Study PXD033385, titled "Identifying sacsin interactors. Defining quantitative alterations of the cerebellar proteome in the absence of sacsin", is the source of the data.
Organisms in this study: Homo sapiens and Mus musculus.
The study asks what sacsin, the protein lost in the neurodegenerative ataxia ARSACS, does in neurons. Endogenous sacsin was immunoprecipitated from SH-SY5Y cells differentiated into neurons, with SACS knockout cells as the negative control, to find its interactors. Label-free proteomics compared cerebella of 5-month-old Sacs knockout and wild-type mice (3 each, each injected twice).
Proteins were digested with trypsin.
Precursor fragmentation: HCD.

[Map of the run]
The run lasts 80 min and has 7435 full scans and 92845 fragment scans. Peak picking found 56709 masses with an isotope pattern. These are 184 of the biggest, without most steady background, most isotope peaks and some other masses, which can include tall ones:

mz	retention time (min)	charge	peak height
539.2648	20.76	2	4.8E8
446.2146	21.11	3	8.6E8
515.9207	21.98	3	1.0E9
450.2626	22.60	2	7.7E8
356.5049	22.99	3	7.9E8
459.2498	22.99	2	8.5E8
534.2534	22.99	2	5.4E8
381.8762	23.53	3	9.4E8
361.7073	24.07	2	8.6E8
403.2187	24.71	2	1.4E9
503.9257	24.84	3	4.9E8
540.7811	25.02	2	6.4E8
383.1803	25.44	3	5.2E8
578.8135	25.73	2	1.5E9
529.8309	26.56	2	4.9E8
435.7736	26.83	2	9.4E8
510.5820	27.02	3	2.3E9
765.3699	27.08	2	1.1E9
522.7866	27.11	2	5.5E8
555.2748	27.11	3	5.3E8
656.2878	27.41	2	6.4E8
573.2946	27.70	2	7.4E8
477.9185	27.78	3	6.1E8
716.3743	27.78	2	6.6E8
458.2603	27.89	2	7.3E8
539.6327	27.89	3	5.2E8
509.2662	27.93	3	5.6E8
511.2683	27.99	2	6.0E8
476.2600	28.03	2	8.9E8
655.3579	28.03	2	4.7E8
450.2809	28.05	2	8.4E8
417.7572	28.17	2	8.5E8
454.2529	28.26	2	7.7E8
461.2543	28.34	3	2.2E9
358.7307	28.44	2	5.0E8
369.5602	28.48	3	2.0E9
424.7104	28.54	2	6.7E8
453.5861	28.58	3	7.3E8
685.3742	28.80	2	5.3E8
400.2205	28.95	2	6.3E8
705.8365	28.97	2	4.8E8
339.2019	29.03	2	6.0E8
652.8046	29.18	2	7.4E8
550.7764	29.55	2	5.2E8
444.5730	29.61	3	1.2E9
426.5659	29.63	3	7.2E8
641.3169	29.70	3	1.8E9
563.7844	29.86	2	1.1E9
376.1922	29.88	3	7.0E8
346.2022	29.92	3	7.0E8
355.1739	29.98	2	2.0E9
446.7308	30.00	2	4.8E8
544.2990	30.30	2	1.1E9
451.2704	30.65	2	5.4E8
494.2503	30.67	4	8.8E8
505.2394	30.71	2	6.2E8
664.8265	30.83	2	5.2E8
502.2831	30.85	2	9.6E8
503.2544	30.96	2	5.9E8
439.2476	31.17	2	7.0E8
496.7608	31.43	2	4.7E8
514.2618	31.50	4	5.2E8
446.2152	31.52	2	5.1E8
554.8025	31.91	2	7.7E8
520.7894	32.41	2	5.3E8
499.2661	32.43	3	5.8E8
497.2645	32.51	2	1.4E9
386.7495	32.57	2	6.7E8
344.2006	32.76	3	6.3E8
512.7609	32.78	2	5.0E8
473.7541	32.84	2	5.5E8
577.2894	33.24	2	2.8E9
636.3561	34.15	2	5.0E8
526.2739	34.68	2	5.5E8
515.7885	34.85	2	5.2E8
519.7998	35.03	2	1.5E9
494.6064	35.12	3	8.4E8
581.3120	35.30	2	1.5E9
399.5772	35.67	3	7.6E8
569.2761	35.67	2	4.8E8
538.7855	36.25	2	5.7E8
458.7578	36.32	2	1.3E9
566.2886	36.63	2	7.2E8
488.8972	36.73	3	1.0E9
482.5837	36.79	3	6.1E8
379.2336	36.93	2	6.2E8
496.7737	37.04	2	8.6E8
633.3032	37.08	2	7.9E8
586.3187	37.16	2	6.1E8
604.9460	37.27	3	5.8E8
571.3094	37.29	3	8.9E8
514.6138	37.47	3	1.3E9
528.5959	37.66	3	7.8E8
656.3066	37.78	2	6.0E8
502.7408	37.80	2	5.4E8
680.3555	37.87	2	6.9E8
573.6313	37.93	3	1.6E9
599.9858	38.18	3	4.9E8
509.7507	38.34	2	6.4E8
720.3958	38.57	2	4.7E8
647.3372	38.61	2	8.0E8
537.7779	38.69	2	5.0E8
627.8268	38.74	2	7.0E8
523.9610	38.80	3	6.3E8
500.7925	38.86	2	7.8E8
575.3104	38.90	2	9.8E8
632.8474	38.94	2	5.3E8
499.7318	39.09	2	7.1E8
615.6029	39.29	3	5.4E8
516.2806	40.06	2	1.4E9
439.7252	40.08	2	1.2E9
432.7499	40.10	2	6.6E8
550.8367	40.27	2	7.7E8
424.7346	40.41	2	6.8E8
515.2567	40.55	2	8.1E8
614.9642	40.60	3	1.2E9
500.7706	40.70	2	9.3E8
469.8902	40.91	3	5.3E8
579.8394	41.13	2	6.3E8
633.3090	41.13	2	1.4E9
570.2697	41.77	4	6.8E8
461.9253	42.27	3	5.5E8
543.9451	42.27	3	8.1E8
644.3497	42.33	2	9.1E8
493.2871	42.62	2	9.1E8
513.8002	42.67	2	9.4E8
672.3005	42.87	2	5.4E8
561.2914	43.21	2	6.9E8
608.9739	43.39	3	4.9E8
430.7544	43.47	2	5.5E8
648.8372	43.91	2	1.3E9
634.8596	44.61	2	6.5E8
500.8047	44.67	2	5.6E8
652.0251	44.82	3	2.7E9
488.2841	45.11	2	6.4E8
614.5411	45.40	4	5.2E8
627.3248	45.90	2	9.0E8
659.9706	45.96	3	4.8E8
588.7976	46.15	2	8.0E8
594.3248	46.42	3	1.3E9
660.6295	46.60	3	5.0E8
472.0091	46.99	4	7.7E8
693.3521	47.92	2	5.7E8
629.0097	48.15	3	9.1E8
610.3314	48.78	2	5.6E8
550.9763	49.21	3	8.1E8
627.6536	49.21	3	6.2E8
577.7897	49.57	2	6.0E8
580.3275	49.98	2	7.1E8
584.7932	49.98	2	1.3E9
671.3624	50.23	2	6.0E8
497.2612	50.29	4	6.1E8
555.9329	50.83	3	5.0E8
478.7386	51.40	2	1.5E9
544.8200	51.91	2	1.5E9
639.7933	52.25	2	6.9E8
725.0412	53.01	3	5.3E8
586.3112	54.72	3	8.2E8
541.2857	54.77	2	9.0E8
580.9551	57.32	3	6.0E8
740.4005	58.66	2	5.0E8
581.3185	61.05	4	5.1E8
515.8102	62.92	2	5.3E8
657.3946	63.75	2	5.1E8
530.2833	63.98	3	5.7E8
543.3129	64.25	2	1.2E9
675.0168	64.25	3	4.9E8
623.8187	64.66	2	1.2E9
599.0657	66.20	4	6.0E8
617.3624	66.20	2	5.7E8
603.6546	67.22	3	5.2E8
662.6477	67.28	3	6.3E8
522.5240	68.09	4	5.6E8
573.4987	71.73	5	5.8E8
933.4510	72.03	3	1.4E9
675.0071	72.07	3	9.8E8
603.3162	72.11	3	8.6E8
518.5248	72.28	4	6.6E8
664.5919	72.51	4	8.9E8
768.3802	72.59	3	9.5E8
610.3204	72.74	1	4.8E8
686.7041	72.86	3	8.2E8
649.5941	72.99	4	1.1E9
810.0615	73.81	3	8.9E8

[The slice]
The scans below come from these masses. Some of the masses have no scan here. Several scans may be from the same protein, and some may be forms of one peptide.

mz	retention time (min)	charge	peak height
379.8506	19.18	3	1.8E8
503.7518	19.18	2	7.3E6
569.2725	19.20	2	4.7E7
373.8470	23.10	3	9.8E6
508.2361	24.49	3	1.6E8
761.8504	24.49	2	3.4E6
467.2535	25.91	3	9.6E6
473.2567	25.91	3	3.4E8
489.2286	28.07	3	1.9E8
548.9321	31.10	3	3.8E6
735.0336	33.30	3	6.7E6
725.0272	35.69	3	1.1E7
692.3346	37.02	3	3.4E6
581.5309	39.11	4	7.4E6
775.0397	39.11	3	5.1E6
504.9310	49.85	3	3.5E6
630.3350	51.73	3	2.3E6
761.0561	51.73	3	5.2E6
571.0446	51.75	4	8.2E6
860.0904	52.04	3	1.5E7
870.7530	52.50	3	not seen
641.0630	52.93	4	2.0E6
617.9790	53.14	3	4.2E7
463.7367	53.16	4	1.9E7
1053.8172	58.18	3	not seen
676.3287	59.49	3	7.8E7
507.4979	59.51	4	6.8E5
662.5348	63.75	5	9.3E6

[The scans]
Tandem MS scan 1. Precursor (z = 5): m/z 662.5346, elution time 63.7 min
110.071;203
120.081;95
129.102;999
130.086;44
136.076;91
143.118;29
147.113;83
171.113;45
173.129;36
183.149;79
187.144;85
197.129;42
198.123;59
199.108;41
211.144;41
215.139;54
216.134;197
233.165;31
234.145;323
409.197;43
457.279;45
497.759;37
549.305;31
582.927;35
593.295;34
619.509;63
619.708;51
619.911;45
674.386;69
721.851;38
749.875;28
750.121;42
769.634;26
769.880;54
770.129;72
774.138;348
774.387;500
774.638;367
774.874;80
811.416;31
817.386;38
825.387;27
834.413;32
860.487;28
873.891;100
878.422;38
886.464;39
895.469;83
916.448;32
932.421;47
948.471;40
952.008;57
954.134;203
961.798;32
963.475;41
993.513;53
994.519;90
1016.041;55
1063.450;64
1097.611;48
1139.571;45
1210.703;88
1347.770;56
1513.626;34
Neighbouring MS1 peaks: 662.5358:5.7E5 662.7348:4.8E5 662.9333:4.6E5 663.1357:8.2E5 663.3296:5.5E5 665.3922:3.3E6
Leading candidate: SKPLLFRPIMELHPEDTLQMDSHMLDSK (0.90)
From: Leucine carboxyl methyltransferase 1 (Lcmt1, A2RTH5)
What each peak is: immonium H (110.071), immonium F (120.081), y1-H2O (129.102), y1-NH3 (130.086), y1 (147.113), b2-H2O (198.123), b2-NH3 (199.108), b2 (216.134), y2 (234.145), y7++ (409.197), y15+++ (582.927), y5 (593.295), y26^5 (619.509), y26^5 isotope (619.708), y26^5 2nd isotope (619.911), y7 (817.386), y15++ (873.891), y8 (932.421), y24+++ (961.798), b17-NH3++ (994.519), y9 (1063.450)

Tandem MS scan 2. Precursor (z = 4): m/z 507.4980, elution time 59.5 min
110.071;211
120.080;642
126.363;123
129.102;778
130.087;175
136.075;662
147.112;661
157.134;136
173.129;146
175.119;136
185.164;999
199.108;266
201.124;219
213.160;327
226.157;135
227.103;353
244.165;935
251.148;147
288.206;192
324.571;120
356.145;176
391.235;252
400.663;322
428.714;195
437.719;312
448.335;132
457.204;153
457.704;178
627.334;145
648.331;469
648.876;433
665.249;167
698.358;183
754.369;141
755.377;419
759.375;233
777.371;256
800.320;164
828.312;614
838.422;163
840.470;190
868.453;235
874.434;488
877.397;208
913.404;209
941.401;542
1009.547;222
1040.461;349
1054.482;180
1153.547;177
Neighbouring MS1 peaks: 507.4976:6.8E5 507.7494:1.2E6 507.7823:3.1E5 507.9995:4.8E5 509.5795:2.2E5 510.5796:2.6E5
Leading candidate: VLGFC[Carbamidomethyl]HYYLPEEQFPK (0.99)
From: Sodium/potassium-transporting ATPase subunit alpha-3 (Atp1a3, Q6PIC6)
What each peak is: immonium H (110.071), immonium F (120.080), y1-H2O (129.102), y1-NH3 (130.087), immonium Y (136.075), y1 (147.112), a2 (185.164), PE-CO internal (199.108), b2 (213.160), PE internal (227.103), y2 (244.165), PEE internal (356.145), y3 (391.235), y7-H2O++ (428.714), y7++ (437.719), y5 (648.331), y6-H2O (759.375), y6 (777.371), y7 (874.434), b7 (877.397), b8 (1040.461), b9 (1153.547)

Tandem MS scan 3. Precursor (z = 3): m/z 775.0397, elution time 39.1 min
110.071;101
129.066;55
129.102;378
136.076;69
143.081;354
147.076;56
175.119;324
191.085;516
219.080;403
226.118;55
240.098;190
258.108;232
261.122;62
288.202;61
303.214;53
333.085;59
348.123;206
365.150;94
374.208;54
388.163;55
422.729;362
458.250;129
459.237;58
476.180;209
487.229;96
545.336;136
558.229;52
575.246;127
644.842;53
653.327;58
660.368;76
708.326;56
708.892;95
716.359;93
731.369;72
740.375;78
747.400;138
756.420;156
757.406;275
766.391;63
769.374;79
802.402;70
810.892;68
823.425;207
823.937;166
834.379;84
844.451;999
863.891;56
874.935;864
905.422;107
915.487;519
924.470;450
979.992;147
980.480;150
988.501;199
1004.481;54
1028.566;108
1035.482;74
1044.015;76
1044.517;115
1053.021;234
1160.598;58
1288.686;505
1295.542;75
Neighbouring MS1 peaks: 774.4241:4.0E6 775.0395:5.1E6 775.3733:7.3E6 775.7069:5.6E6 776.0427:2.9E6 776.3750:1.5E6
Leading candidate: SMEQVCGGDKPYIAPSDLERK (0.99)
From: Atlastin-2 (Atl2, Q6PA06)
What each peak is: y1-H2O (129.102), immonium Y (136.076), a2 (191.085), b2 (219.080), EQ-H2O internal (240.098), EQ internal (258.108), PY internal (261.122), y2 (303.214), CGGD internal (333.085), b3 (348.123), y6++ (374.208), QVCG internal (388.163), y7++ (422.729), y8++ (458.250), b4 (476.180), y4 (545.336), b5-NH3 (558.229), b5 (575.246), y11++ (644.842), y5 (660.368), y12++ (708.892), y6 (747.400), y13-H2O++ (757.406), precursor-NH3+++ (769.374), y15++ (823.425), y7 (844.451), y16++ (874.935), y8 (915.487), y17++ (924.470), y18-NH3++ (979.992), y18++ (988.501), y9 (1028.566), y19-H2O++ (1044.015), y19-NH3++ (1044.517), y19++ (1053.021), y11 (1288.686), b12 (1295.542)

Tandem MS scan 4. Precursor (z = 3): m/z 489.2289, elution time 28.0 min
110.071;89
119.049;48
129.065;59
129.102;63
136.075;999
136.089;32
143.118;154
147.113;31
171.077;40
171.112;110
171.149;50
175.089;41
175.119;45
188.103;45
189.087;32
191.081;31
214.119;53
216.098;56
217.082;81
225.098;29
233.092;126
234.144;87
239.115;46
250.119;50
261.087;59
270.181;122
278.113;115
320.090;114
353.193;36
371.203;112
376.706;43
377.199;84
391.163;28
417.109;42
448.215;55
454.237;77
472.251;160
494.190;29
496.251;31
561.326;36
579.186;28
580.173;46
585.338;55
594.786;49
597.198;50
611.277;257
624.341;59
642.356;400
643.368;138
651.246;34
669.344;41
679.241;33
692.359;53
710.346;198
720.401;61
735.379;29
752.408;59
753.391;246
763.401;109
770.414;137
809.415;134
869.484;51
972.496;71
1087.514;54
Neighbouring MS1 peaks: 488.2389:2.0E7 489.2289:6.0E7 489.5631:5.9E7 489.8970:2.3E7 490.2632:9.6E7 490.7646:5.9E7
Leading candidate: YNTDCVQGLTHSK (0.99)
From: Sodium/potassium-transporting ATPase subunit alpha-3 (Atp1a3, Q6PIC6)
What each peak is: immonium H (110.071), y1-H2O (129.102), immonium Y (136.075), GL-CO internal (143.118), y1 (147.113), GL internal (171.112), NT-CO internal (188.103), TD-CO internal (189.087), NT internal (216.098), TD internal (217.082), HS internal (225.098), y2 (234.144), TH internal (239.115), a2 (250.119), b2-NH3 (261.087), b2 (278.113), TDC internal (320.090), y3-H2O (353.193), y3 (371.203), y7-H2O++ (376.706), y7-NH3++ (377.199), y4-H2O (454.237), y4 (472.251), b4 (494.190), b5-H2O (579.186), b5-NH3 (580.173), y5 (585.338), y11++ (594.786), b5 (597.198), y6-H2O (624.341), y6 (642.356), b6-NH3 (679.241), y7-H2O (752.408), y7-NH3 (753.391), y7 (770.414), y8 (869.484), y9 (972.496), y10 (1087.514)

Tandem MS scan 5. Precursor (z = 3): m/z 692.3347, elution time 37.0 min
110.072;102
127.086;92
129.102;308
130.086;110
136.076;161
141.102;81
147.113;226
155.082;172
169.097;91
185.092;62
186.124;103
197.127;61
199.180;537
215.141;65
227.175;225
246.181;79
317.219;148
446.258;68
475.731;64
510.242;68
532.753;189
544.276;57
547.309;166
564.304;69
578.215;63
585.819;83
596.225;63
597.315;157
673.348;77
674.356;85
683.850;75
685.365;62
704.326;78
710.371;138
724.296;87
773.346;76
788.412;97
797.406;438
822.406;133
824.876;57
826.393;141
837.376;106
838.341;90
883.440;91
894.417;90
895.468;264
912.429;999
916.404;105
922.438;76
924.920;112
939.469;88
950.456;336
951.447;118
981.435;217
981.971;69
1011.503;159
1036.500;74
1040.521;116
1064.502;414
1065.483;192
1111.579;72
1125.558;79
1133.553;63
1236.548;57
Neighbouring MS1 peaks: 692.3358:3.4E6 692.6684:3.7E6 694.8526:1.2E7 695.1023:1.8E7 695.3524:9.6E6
Leading candidate: LLEAHEEQNVDSYTEAVK (0.99)
From: Alpha-soluble NSF attachment protein (Napa, Q9DB05)
What each peak is: immonium H (110.072), y1-H2O (129.102), y1-NH3 (130.086), immonium Y (136.076), y1 (147.113), a2 (199.180), b2 (227.175), y2 (246.181), y3 (317.219), y4 (446.258), b8++ (475.731), b9++ (532.753), y5 (547.309), y6 (710.371), y7 (797.406), b7 (822.406), y14++ (824.876), y8-H2O (894.417), y8 (912.429), y16-NH3++ (916.404), y16++ (924.920), b8 (950.456), y9 (1011.503), a9 (1036.500), b9 (1064.502)

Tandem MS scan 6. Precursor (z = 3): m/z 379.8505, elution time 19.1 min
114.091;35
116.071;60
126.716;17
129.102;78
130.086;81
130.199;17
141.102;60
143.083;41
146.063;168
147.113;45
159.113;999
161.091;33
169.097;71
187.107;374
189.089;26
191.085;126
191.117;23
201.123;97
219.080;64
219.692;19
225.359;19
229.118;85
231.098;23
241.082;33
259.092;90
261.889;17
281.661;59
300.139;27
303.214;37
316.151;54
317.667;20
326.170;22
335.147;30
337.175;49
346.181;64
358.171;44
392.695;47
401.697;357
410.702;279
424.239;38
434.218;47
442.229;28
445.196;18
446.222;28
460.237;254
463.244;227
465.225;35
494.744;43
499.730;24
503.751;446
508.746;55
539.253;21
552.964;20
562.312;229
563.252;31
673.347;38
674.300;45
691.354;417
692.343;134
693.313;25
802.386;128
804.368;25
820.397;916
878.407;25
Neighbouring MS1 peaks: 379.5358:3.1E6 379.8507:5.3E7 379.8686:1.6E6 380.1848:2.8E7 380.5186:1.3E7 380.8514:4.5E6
Leading candidate: MSVEEVC[Carbamidomethyl]RK (0.99)
From: Sodium/potassium-transporting ATPase subunit alpha-3 (Atp1a3, Q6PIC6)
What each peak is: y1-H2O (129.102), y1-NH3 (130.086), y1 (147.113), SV-CO internal (159.113), SV-H2O internal (169.097), SV internal (187.107), a2 (191.085), VE-CO internal (201.123), b2 (219.080), VE internal (229.118), EE-CO internal (231.098), EE-H2O internal (241.082), EE internal (259.092), y4++ (281.661), b3-H2O (300.139), y2 (303.214), SVE internal (316.151), y5-H2O++ (337.175), y5++ (346.181), y6-H2O++ (401.697), y6++ (410.702), y3-NH3 (446.222), y7++ (460.237), y3 (463.244), y8-H2O++ (494.744), y8++ (503.751), y4 (562.312), y5-H2O (673.347), y5 (691.354), y6-H2O (802.386), y6 (820.397)

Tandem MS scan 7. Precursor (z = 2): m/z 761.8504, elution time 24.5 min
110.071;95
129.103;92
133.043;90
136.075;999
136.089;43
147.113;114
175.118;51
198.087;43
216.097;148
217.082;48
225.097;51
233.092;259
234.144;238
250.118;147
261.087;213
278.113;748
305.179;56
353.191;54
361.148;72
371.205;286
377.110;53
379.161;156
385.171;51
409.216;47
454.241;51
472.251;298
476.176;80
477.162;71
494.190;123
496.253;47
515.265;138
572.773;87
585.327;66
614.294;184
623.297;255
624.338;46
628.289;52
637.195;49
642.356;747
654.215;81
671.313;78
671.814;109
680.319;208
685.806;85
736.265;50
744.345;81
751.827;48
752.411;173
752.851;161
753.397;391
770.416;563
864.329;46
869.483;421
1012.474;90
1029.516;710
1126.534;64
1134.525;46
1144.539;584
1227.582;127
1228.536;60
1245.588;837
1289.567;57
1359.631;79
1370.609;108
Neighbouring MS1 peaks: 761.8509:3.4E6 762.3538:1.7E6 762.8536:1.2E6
Relative to scan 4, this peptide measures about 57.02 Da heavier. The peaks in common include scan 4's b4, y1, y2, y3, y4, y6, y7 and y8. Moved by the same mass, divided by the ion's charge: that scan's b5 to 654.215, y9 to 1029.516, y10 to 1144.539, y11++ to 623.297.
Leading candidate: YNTDC[Carbamidomethyl]VQGLTHSK (0.99)
From: Sodium/potassium-transporting ATPase subunit alpha-3 (Atp1a3, Q6PIC6)
What each peak is: immonium H (110.071), y1-H2O (129.103), immonium C(cam) (133.043), immonium Y (136.075), y1 (147.113), NT-H2O internal (198.087), NT internal (216.097), TD internal (217.082), HS internal (225.097), y2 (234.144), a2 (250.118), b2-NH3 (261.087), b2 (278.113), y3-H2O (353.191), b3-H2O (361.148), y3 (371.205), TDC[Carbamidomethyl] internal (377.110), b3 (379.161), GLTH internal (409.216), y4-H2O (454.241), y4 (472.251), b4-H2O (476.176), b4-NH3 (477.162), b4 (494.190), y9++ (515.265), y10++ (572.773), y11-H2O++ (614.294), y11++ (623.297), b5-NH3 (637.195), y6 (642.356), b5 (654.215), y12-H2O++ (671.313), y12-H2O++ isotope (671.814), y12++ (680.319), b6-NH3 (736.265), y7-H2O (752.411), precursor-H2O++ (752.851), y7 (770.416), y8 (869.483), y9 (1029.516), y10-H2O (1126.534), y10 (1144.539), y11-H2O (1227.582), y11 (1245.588), b11 (1289.567), y12 (1359.631)

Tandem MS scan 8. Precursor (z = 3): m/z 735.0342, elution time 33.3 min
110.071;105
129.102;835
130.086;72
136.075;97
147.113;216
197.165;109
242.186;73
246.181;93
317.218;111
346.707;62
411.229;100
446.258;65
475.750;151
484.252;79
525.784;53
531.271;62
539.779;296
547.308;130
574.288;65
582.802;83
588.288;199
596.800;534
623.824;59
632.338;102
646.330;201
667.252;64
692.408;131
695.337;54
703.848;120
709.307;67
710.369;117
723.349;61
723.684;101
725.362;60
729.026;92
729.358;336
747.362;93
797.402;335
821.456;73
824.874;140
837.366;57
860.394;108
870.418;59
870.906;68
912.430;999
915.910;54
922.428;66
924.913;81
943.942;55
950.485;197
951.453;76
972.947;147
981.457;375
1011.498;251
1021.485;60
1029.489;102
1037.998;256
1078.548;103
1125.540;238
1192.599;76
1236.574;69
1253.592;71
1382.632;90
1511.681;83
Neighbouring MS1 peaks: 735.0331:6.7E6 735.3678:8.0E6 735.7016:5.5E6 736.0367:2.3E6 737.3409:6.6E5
Compared with scan 5, the neutral mass is about 128.10 Da heavier. Shared peaks include that scan's y4, y5, y6, y7, y8, y9, y14++ and y16++. Shifted by that mass, divided by the ion's charge: scan 5's b7 to 950.485 (b8 here), b8 to 1078.548 (b9 here), b8++ to 539.779 (b9++ here), b9 to 1192.599 (b10 here), b9++ to 596.800 (b10++ here).
Leading candidate: KLLEAHEEQNVDSYTEAVK (0.99)
From: Alpha-soluble NSF attachment protein (Napa, Q9DB05)
What each peak is: immonium H (110.071), y1-H2O (129.102), y1-NH3 (130.086), immonium Y (136.075), y1 (147.113), b2 (242.186), y2 (246.181), y3 (317.218), b6++ (346.707), b7++ (411.229), y4 (446.258), b8++ (475.750), b9-NH3++ (531.271), b9++ (539.779), y5 (547.308), b10-NH3++ (588.288), b10++ (596.800), b11++ (646.330), b6 (692.408), b12-NH3++ (695.337), b12++ (703.848), y6 (710.369), precursor-H2O+++ (729.026), precursor-NH3+++ (729.358), b13++ (747.362), y7 (797.402), b7 (821.456), y14++ (824.874), y15++ (860.394), b15-H2O++ (870.418), b15-NH3++ (870.906), y8 (912.430), y16-H2O++ (915.910), y16++ (924.913), b16++ (943.942), b8 (950.485), y17-NH3++ (972.947), y17++ (981.457), y9 (1011.498), y18-NH3++ (1029.489), y18++ (1037.998), b9 (1078.548), y10 (1125.540), b10 (1192.599), y11-NH3 (1236.574), y11 (1253.592), y12 (1382.632), y13 (1511.681)

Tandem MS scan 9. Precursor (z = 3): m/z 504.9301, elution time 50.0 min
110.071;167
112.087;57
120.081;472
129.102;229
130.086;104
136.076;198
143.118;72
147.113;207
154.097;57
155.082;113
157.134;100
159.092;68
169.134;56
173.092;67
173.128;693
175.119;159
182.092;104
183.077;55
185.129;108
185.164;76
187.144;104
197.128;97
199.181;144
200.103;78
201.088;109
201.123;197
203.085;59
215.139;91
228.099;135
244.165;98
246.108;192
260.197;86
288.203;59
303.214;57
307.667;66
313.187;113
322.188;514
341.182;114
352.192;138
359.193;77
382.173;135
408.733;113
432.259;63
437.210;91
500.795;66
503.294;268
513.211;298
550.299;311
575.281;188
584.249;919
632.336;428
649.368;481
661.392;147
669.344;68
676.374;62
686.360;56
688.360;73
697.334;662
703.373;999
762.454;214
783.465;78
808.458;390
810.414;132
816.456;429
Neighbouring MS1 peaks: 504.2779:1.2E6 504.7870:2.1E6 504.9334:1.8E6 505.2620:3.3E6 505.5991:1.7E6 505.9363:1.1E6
Leading candidate: QAE[Dehydrated]AMALLAEAERK (0.80)
From: Alpha-soluble NSF attachment protein (Napa, Q9DB05), if the peptide is right
What each peak is: immonium R-NH3 (112.087), y1-H2O (129.102), y1-NH3 (130.086), y1 (147.113), AL-CO internal (157.134), AE-CO internal (173.092), b2-H2O (182.092), b2-NH3 (183.077), AL internal (185.129), b2 (200.103), AE internal (201.088), AM internal (203.085), y2 (303.214), y5-H2O++ (307.667), y6++ (352.192), b4 (382.173), y7++ (408.733), y3 (432.259), y9++ (500.795), y4 (503.294), b5 (513.211), b6 (584.249), y5 (632.336), a7 (669.344), b7 (697.334), y6 (703.373), b8 (810.414), y7 (816.456)

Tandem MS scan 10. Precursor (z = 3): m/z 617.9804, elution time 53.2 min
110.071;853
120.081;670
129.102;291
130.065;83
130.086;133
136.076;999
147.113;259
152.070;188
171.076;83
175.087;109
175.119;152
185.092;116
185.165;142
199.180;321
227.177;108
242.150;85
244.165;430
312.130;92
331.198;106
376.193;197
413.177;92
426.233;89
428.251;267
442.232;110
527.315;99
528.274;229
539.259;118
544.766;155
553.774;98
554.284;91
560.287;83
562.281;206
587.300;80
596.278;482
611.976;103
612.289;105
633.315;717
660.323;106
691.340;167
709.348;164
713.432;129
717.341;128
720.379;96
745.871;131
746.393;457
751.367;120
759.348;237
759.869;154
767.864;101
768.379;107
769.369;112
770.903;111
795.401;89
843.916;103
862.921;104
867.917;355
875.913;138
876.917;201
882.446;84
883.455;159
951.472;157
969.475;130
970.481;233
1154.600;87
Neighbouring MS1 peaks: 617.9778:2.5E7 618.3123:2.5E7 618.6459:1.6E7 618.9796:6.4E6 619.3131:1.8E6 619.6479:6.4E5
Leading candidate: SSHTWVALSHIAGLCNR (0.99)
From: Sodium/potassium-transporting ATPase subunit alpha-3 (Atp1a3, Q6PIC6)
What each peak is: immonium H (110.071), y1 (175.119), IAG internal (242.150), b3 (312.130), b4 (413.177), y8++ (442.232), b10-H2O++ (544.766), b10++ (553.774), y5 (562.281), precursor-H2O+++ (611.976), y6 (633.315), y13++ (720.379), y7 (746.393), b7 (769.369), y14++ (770.903), b8 (882.446), y8 (883.455), b9-H2O (951.472), b9 (969.475), y9 (970.481), y11 (1154.600)

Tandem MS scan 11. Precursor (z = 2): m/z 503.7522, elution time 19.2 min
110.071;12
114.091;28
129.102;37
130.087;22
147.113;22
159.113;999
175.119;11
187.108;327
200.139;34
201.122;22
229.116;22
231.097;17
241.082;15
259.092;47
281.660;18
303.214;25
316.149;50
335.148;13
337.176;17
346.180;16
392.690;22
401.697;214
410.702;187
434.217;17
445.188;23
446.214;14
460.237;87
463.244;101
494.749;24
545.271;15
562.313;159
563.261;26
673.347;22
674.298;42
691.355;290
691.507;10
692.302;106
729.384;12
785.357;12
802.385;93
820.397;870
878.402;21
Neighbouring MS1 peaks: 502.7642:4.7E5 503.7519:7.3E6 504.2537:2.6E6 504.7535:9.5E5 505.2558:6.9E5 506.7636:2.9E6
Compared with scan 6, this peptide measures about 131.04 Da lighter. The two peak together, so the shorter may have broken off the longer in the ion source. Shared peaks include scan 6's y3, y4, y4++, y5, y5++, y6, y6++ and y7++.
Leading candidate: SVEEVC[Carbamidomethyl]RK (0.99)
From: Sodium/potassium-transporting ATPase subunit alpha-3 (Atp1a3, Q6PIC6)
What each peak is: y1-H2O (129.102), y1-NH3 (130.087), y1 (147.113), a2 (159.113), b2 (187.108), VE-CO internal (201.122), VE internal (229.116), EE-CO internal (231.097), EE-H2O internal (241.082), EE internal (259.092), y4++ (281.660), y2 (303.214), b3 (316.149), y5-H2O++ (337.176), y5++ (346.180), y6-H2O++ (401.697), y6++ (410.702), b4 (445.188), y3-NH3 (446.214), y7++ (460.237), y3 (463.244), precursor-H2O++ (494.749), y4 (562.313), y5-H2O (673.347), y5 (691.355), y6-H2O (802.385), y6 (820.397)

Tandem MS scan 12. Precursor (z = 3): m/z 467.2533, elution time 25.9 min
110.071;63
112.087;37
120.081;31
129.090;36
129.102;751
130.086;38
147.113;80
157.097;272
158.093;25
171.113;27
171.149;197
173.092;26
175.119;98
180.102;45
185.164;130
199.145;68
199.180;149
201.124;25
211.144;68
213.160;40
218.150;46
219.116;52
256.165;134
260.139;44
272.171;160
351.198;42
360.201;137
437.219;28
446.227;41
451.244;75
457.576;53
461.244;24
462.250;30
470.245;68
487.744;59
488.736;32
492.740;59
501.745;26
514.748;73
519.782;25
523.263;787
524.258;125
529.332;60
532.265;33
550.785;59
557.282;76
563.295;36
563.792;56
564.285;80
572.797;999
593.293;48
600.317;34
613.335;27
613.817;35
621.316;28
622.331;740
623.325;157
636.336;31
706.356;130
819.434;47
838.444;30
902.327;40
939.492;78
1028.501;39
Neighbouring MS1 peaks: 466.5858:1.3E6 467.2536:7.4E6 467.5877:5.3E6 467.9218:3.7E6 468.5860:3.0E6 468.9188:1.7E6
Leading candidate: GVVVAT[Dehydrated]GDRTVMGR (0.75) or GVVVATGD[Dehydrated]RTVMGR (0.10)
These differ only in where the modification sits.
From: Sodium/potassium-transporting ATPase subunit alpha-3 (Atp1a3, Q6PIC6)
What each peak is (top candidate): immonium R-NH3 (112.087), a2 (129.102), b2 (157.097), y1-NH3 (158.093), VA internal (171.113), VV-CO internal (171.149), y1 (175.119), VV internal (199.145), TV internal (201.124), b3 (256.165), y6-H2O++ (351.198), y6++ (360.201), y8-H2O++ (437.219), y8++ (446.227), precursor-H2O+++ (461.244), y4 (462.250), y9++ (487.744), y10-NH3++ (514.748), y10++ (523.263), y5 (563.295), y11-H2O++ (563.792), y11-NH3++ (564.285), y11++ (572.797), y12-NH3++ (613.817), y12++ (622.331), y10-NH3 (1028.501)

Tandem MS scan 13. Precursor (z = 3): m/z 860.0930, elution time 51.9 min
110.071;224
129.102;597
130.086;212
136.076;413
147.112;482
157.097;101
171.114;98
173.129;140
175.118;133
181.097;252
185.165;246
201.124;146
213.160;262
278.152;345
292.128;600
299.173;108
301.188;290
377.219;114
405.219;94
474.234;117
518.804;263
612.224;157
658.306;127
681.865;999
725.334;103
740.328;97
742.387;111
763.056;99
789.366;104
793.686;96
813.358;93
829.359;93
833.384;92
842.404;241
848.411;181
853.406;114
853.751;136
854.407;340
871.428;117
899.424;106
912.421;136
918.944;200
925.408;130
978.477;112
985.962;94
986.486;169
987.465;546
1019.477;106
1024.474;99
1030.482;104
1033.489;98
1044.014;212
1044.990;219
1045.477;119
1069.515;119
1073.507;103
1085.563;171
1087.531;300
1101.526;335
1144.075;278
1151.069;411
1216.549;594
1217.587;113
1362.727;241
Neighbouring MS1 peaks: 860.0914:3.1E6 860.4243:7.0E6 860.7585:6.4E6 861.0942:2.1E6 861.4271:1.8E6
Leading candidate: YQLSIHETEDPNDNRYLLVMK (0.99)
From: Sodium/potassium-transporting ATPase subunit alpha-3 (Atp1a3, Q6PIC6)
What each peak is: immonium H (110.071), y1-H2O (129.102), y1-NH3 (130.086), immonium Y (136.076), y1 (147.112), LS-CO internal (173.129), LV-CO internal (185.165), LS internal (201.124), LV internal (213.160), y2 (278.152), b2 (292.128), y3 (377.219), b3 (405.219), b4-H2O (474.234), y8++ (518.804), y11++ (681.865), b6 (742.387), y19+++ (763.056), b7-H2O (853.406), y14++ (854.407), b7 (871.428), y15++ (918.944), y16-H2O++ (978.477), y16++ (987.465), y17++ (1044.014), b17++ (1044.990), y18++ (1087.531), b9 (1101.526), y19++ (1144.075), b19++ (1151.069), b10 (1216.549), y11 (1362.727)

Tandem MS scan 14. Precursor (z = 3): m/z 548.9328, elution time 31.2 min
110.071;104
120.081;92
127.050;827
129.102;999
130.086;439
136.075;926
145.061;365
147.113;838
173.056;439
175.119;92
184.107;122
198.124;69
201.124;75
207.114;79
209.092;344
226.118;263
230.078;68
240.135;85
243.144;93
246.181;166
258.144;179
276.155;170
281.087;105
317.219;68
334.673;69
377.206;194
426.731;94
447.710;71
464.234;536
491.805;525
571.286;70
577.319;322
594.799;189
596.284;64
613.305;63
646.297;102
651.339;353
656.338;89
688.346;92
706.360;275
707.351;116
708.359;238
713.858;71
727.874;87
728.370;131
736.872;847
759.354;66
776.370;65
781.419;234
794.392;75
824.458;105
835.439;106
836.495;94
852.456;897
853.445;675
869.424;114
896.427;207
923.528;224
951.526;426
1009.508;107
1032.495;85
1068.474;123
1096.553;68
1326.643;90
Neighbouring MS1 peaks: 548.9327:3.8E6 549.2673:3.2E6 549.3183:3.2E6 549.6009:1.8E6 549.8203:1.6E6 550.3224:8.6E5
Leading candidate: GDGNIRYYEISTEK (0.99)
From: Coronin-2B (Coro2b, Q8BH44)
What each peak is: y1-H2O (129.102), y1-NH3 (130.086), immonium Y (136.075), a2 (145.061), y1 (147.113), b2 (173.056), IS internal (201.124), b3 (230.078), y2-H2O (258.144), y2 (276.155), y3 (377.206), y4 (464.234), y5 (577.319), y9++ (594.799), b6-NH3 (596.284), b6 (613.305), y10++ (651.339), y6-H2O (688.346), y6 (706.360), y11++ (708.359), y12-H2O++ (727.874), y12-H2O++ isotope (728.370), y12++ (736.872), b7 (776.370), y13++ (794.392), y7 (869.424), y8 (1032.495), b9 (1068.474)

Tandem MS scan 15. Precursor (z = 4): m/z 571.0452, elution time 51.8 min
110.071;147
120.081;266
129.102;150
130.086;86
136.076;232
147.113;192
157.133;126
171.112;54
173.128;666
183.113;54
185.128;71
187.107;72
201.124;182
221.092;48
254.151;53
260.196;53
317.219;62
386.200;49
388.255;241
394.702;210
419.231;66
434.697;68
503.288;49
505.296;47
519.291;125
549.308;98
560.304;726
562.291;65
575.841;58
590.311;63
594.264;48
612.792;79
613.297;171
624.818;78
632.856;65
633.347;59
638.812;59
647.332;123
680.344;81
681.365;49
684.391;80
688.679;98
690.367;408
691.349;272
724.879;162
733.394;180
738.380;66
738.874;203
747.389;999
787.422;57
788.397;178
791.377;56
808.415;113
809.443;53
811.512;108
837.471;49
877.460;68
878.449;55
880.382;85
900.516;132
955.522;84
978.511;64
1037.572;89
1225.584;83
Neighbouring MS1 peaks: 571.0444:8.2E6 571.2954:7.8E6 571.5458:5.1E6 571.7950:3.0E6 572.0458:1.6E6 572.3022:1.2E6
Leading candidate: SLSTLRELHLNDNPMGDAGLK (0.99)
From: Ribonuclease inhibitor (Rnh1, Q91VI7)
What each peak is: immonium H (110.071), y1-H2O (129.102), y1-NH3 (130.086), y1 (147.113), GL internal (171.112), a2 (173.128), b2-H2O (183.113), b2 (201.124), y2 (260.196), y3 (317.219), y4 (388.255), y8++ (394.702), y5 (503.288), b9++ (519.291), y6 (560.304), b11++ (632.856), b12-H2O++ (681.365), b12++ (690.367), y7 (691.349), b13-H2O++ (738.380), b13-NH3++ (738.874), b13++ (747.389), b7 (787.422), y8 (788.397), b8 (900.516), b9 (1037.572)

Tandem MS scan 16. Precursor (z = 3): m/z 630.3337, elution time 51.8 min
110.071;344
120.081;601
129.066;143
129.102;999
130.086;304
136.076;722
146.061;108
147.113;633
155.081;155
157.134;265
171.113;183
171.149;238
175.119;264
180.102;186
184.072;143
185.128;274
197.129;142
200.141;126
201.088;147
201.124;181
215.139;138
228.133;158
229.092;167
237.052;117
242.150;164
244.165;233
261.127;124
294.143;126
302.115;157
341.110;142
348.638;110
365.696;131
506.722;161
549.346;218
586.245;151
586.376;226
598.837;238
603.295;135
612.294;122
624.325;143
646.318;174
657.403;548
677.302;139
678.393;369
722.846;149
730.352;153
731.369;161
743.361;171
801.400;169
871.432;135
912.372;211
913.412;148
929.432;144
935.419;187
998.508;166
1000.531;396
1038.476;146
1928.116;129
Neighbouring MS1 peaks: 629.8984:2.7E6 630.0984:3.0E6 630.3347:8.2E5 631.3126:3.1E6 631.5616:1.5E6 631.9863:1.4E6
Leading candidate: unknown

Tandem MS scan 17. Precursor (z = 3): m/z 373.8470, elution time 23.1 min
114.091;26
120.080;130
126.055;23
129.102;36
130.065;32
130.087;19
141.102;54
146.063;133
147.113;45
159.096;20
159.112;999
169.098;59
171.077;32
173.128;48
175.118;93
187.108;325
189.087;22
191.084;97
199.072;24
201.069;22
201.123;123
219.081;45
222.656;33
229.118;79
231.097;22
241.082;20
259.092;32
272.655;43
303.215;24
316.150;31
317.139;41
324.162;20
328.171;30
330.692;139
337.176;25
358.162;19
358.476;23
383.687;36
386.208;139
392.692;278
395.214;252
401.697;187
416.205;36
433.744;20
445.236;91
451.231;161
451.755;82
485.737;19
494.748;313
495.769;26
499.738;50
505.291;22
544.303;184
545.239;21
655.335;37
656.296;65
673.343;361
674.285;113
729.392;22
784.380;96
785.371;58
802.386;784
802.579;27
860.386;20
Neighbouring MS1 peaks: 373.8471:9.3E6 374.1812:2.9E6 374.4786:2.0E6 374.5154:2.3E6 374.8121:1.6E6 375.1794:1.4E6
Leading candidate: unidentified

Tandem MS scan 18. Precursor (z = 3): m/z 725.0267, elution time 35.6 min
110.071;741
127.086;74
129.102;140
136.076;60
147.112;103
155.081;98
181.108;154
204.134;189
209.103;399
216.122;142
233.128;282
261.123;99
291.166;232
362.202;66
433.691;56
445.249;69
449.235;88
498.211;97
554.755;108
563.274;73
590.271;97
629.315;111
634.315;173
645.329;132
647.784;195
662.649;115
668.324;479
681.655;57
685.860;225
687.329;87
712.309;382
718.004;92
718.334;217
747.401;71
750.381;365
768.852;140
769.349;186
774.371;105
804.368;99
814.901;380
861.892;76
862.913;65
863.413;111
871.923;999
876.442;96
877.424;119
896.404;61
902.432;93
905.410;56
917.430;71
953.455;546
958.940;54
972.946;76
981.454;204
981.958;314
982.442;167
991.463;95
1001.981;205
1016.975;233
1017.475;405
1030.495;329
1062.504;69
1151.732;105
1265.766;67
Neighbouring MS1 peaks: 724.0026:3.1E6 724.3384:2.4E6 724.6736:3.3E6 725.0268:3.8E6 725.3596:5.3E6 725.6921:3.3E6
Leading candidate: LGPYNEELRAQQEAEAAQR (0.99)
From: Tubulin-folding cofactor B (Tbcb, Q9D1E6)
What each peak is: immonium Y (136.076), y4 (445.249), y11++ (629.315), y6 (645.329), y17+++ (668.324), y12++ (685.860), y18+++ (687.329), y13++ (750.381), y7 (774.371), y14++ (814.901), y15-H2O++ (862.913), y15-NH3++ (863.413), y15++ (871.923), y8 (902.432), y16++ (953.455), b18-NH3++ (991.463), y17++ (1001.981), y9 (1030.495)

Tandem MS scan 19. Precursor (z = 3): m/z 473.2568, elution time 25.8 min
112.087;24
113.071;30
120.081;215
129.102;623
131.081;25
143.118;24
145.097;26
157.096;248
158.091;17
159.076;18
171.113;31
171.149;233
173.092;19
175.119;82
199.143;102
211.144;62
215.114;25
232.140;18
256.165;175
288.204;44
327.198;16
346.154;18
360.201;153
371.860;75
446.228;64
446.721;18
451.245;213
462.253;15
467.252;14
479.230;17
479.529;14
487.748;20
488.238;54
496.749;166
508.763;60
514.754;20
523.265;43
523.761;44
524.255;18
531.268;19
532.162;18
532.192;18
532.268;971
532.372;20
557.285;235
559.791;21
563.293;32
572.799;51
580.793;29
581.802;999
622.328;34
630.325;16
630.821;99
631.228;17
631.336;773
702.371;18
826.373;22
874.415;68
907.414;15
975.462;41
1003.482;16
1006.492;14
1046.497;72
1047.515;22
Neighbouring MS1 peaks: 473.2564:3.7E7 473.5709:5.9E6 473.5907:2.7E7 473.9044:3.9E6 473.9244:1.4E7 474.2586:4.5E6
Leading candidate: GVVVATGDRTVMGR (0.99)
From: Sodium/potassium-transporting ATPase subunit alpha-3 (Atp1a3, Q6PIC6)
What each peak is: immonium R-NH3 (112.087), a2 (129.102), TG-CO internal (131.081), VA-CO internal (143.118), AT-CO internal (145.097), b2 (157.096), y1-NH3 (158.091), TG internal (159.076), VA internal (171.113), VV-CO internal (171.149), AT internal (173.092), y1 (175.119), VV internal (199.143), y2-NH3 (215.114), y2 (232.140), b3 (256.165), y3-NH3 (346.154), y6++ (360.201), y8++ (446.228), y4 (462.253), precursor-H2O+++ (467.252), y9-H2O++ (487.748), y9-NH3++ (488.238), y9++ (496.749), y10-H2O++ (523.265), y10++ (532.268), y5 (563.293), y11-H2O++ (572.799), y11++ (581.802), b13++ (622.328), y12++ (631.336), y6-NH3 (702.371), y8-NH3 (874.415), y9-NH3 (975.462), y10-NH3 (1046.497)

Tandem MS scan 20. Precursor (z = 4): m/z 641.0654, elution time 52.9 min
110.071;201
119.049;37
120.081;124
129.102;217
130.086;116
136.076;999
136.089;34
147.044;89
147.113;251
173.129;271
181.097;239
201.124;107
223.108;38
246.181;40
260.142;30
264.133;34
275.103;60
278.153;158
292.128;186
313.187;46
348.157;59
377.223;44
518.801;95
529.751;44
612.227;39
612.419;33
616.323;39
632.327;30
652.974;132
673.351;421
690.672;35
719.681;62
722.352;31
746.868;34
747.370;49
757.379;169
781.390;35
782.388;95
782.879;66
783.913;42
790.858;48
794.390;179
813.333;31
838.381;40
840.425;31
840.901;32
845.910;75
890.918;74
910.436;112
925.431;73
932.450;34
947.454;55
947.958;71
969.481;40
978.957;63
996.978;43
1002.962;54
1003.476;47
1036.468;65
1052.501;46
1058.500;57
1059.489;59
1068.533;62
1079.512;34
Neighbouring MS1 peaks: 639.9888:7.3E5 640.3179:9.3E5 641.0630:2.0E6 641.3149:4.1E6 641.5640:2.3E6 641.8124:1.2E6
Against scan 13, the neutral mass is about 17.02 Da lighter. Recurring here: that scan's b2, y1, y2, y3 and y8++. Moved by the same mass, divided by the ion's charge: scan 13's b17++ to 1036.468, y11++ to 673.351, y14++ to 845.910, y15++ to 910.436, y16++ to 978.957.
Leading candidate: YQLSIHETEDPN[Ammonia-loss]DNRYLLVMK (0.65) or YQLSIHETEDPNDN[Ammonia-loss]RYLLVMK (0.05)
These differ only in where the modification sits.
From: Sodium/potassium-transporting ATPase subunit alpha-3 (Atp1a3, Q6PIC6), if the peptide is right
What each peak is (top candidate): immonium H (110.071), y1-H2O (129.102), y1-NH3 (130.086), immonium Y (136.076), y1 (147.113), LS-CO internal (173.129), LS internal (201.124), y2-H2O (260.142), a2 (264.133), b2-NH3 (275.103), y2 (278.153), b2 (292.128), y3 (377.223), y8++ (518.801), y16+++ (652.974), y11++ (673.351), y17+++ (690.672), y18+++ (719.681), y12-NH3++ (722.352), y19+++ (757.379), y14++ (845.910), y15++ (910.436), y16++ (978.957), b17++ (1036.468)

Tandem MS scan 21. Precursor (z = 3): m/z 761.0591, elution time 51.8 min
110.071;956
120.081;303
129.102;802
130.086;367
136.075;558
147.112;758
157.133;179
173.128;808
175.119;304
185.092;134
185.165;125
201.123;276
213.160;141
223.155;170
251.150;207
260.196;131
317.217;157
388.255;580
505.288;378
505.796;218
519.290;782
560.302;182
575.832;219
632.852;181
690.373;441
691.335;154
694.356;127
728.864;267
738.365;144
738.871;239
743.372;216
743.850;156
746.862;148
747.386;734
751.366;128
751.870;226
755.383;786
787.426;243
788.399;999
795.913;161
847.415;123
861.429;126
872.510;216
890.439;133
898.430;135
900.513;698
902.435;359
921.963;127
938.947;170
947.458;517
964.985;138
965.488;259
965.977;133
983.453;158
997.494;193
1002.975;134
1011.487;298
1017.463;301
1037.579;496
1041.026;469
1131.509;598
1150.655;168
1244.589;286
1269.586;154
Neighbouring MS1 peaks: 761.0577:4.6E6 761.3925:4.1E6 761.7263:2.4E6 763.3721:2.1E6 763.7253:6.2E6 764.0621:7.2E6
Same neutral mass as scan 15, in a different charge state and at about the same time. Recurring here: that scan's b12++, b13++, y1, y2, y3, y4, y6 and y8.
Leading candidate: SLSTLRELHLNDNPMGDAGLK (0.99)
From: Ribonuclease inhibitor (Rnh1, Q91VI7)
What each peak is: immonium H (110.071), y1-H2O (129.102), y1-NH3 (130.086), y1 (147.112), a2 (173.128), b2 (201.123), LH-CO internal (223.155), LH internal (251.150), y2 (260.196), y3 (317.217), y4 (388.255), b9++ (519.290), y6 (560.302), b10++ (575.832), b11++ (632.852), b12++ (690.373), y19+++ (694.356), b13-NH3++ (738.871), b13++ (747.386), precursor-NH3+++ (755.383), b7 (787.426), y8 (788.399), b14++ (795.913), b15++ (861.429), y16++ (890.439), b8 (900.513), y9 (902.435), b17-NH3++ (938.947), b17++ (947.458), b19-NH3++ (1002.975), b19++ (1011.487), y10 (1017.463), b9 (1037.579), y19++ (1041.026), y11 (1131.509), b10 (1150.655), y12 (1244.589)

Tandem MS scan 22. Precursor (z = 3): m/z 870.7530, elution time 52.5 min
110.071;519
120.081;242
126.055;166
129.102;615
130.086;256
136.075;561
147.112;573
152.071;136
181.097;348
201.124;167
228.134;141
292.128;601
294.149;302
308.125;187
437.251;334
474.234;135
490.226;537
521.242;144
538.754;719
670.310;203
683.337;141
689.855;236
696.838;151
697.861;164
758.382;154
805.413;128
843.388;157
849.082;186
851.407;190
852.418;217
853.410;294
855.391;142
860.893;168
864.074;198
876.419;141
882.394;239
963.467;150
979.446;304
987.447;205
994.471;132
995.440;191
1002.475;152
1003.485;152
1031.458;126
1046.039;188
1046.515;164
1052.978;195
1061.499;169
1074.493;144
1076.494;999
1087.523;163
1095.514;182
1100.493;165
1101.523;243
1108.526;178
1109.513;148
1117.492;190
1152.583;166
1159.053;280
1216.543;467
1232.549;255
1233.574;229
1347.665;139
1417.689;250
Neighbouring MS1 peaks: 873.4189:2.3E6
Leading candidate: YQLSIHETEDP[Oxidation]NDNRYLLVM[Oxidation]K (0.20) or YQLSIH[Oxidation]ETEDPNDNRYLLVM[Oxidation]K (0.15)
These differ only in where the modification sits.
From: Sodium/potassium-transporting ATPase subunit alpha-3 (Atp1a3, Q6PIC6), if the peptide is right
What each peak is (top candidate): immonium H (110.071), y1-H2O (129.102), y1-NH3 (130.086), immonium Y (136.075), y1 (147.112), b2 (292.128), y2 (294.149), b4-H2O (474.234), y11++ (697.861), b7-H2O (853.410), b16-H2O++ (987.447), y16-H2O++ (994.471), b17++ (1052.978), b9 (1101.523), b18++ (1109.513), b19++ (1159.053), b10 (1216.543)

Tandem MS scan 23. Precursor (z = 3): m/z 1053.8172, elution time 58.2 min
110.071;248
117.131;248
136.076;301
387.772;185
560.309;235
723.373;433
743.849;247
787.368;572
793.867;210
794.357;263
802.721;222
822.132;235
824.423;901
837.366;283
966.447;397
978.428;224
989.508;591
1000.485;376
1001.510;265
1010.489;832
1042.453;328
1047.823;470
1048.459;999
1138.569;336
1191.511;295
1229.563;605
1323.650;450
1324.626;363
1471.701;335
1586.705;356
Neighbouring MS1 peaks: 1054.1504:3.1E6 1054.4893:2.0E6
Leading candidate: LNWDDRTVNDLEDSYGQQWTYEQRK (0.90)
From: Sodium/potassium-transporting ATPase subunit alpha-3 (Atp1a3, Q6PIC6)
What each peak is: immonium Y (136.076), y4 (560.309), y5 (723.373), y11++ (743.849), y12++ (787.368), b13++ (793.867), y6 (824.423), b14++ (837.366), b8 (1000.485), y7 (1010.489), precursor-H2O+++ (1047.823), y8 (1138.569), b10 (1229.563), y10 (1323.650), b11-H2O (1324.626), b12 (1471.701), b13 (1586.705)

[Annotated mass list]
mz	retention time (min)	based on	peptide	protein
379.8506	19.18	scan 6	MSVEEVC[Carbamidomethyl]RK	Atp1a3
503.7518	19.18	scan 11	SVEEVC[Carbamidomethyl]RK	Atp1a3
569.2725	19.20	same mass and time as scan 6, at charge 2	MSVEEVC[Carbamidomethyl]RK	Atp1a3
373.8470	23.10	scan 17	unknown	-
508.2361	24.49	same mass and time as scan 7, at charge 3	YNTDC[Carbamidomethyl]VQGLTHSK	Atp1a3
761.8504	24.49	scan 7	YNTDC[Carbamidomethyl]VQGLTHSK	Atp1a3
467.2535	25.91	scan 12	GVVVAT[Dehydrated]GDRTVMGR (site uncertain)	Atp1a3
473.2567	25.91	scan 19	GVVVATGDRTVMGR	Atp1a3
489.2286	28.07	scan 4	YNTDCVQGLTHSK	Atp1a3
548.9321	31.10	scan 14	GDGNIRYYEISTEK	Coro2b
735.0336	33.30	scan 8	KLLEAHEEQNVDSYTEAVK	Napa
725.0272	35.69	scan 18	LGPYNEELRAQQEAEAAQR	Tbcb
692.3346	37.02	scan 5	LLEAHEEQNVDSYTEAVK	Napa
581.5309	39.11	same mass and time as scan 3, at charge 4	SMEQVCGGDKPYIAPSDLERK	Atl2
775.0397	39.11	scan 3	SMEQVCGGDKPYIAPSDLERK	Atl2
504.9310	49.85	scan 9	QAE[Dehydrated]AMALLAEAERK (uncertain)	Napa, if the peptide is right
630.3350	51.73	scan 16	unknown	-
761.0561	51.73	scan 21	SLSTLRELHLNDNPMGDAGLK	Rnh1
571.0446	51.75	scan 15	SLSTLRELHLNDNPMGDAGLK	Rnh1
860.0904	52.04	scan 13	YQLSIHETEDPNDNRYLLVMK	Atp1a3
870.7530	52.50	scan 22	YQLSIHETEDP[Oxidation]NDNRYLLVM[Oxidation]K (only a guess)	Atp1a3, if the peptide is right
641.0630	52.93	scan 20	YQLSIHETEDPN[Ammonia-loss]DNRYLLVMK (uncertain)	Atp1a3, if the peptide is right
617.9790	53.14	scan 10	SSHTWVALSHIAGLCNR	Atp1a3
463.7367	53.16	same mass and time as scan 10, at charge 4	SSHTWVALSHIAGLCNR	Atp1a3
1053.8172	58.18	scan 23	LNWDDRTVNDLEDSYGQQWTYEQRK	Atp1a3
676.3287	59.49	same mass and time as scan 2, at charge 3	VLGFC[Carbamidomethyl]HYYLPEEQFPK	Atp1a3
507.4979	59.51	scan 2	VLGFC[Carbamidomethyl]HYYLPEEQFPK	Atp1a3
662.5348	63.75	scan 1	SKPLLFRPIMELHPEDTLQMDSHMLDSK	Lcmt1

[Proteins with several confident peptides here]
- Scans 2, 4, 6, 7, 10, 11, 12, 13, 19 and 23: 8 peptides of Sodium/potassium-transporting ATPase subunit alpha-3 (Atp1a3, Q6PIC6). These scans cover residues 36-57, 246-259, 404-420, 478-498, 542-557 and 878-902 of its 1013 residues. Scans 20 and 22 may belong here too.
- Scans 5 and 8: 2 peptides of Alpha-soluble NSF attachment protein (Napa, Q9DB05). These scans cover residues 246-264 of its 295 residues. Scan 9 may belong here too.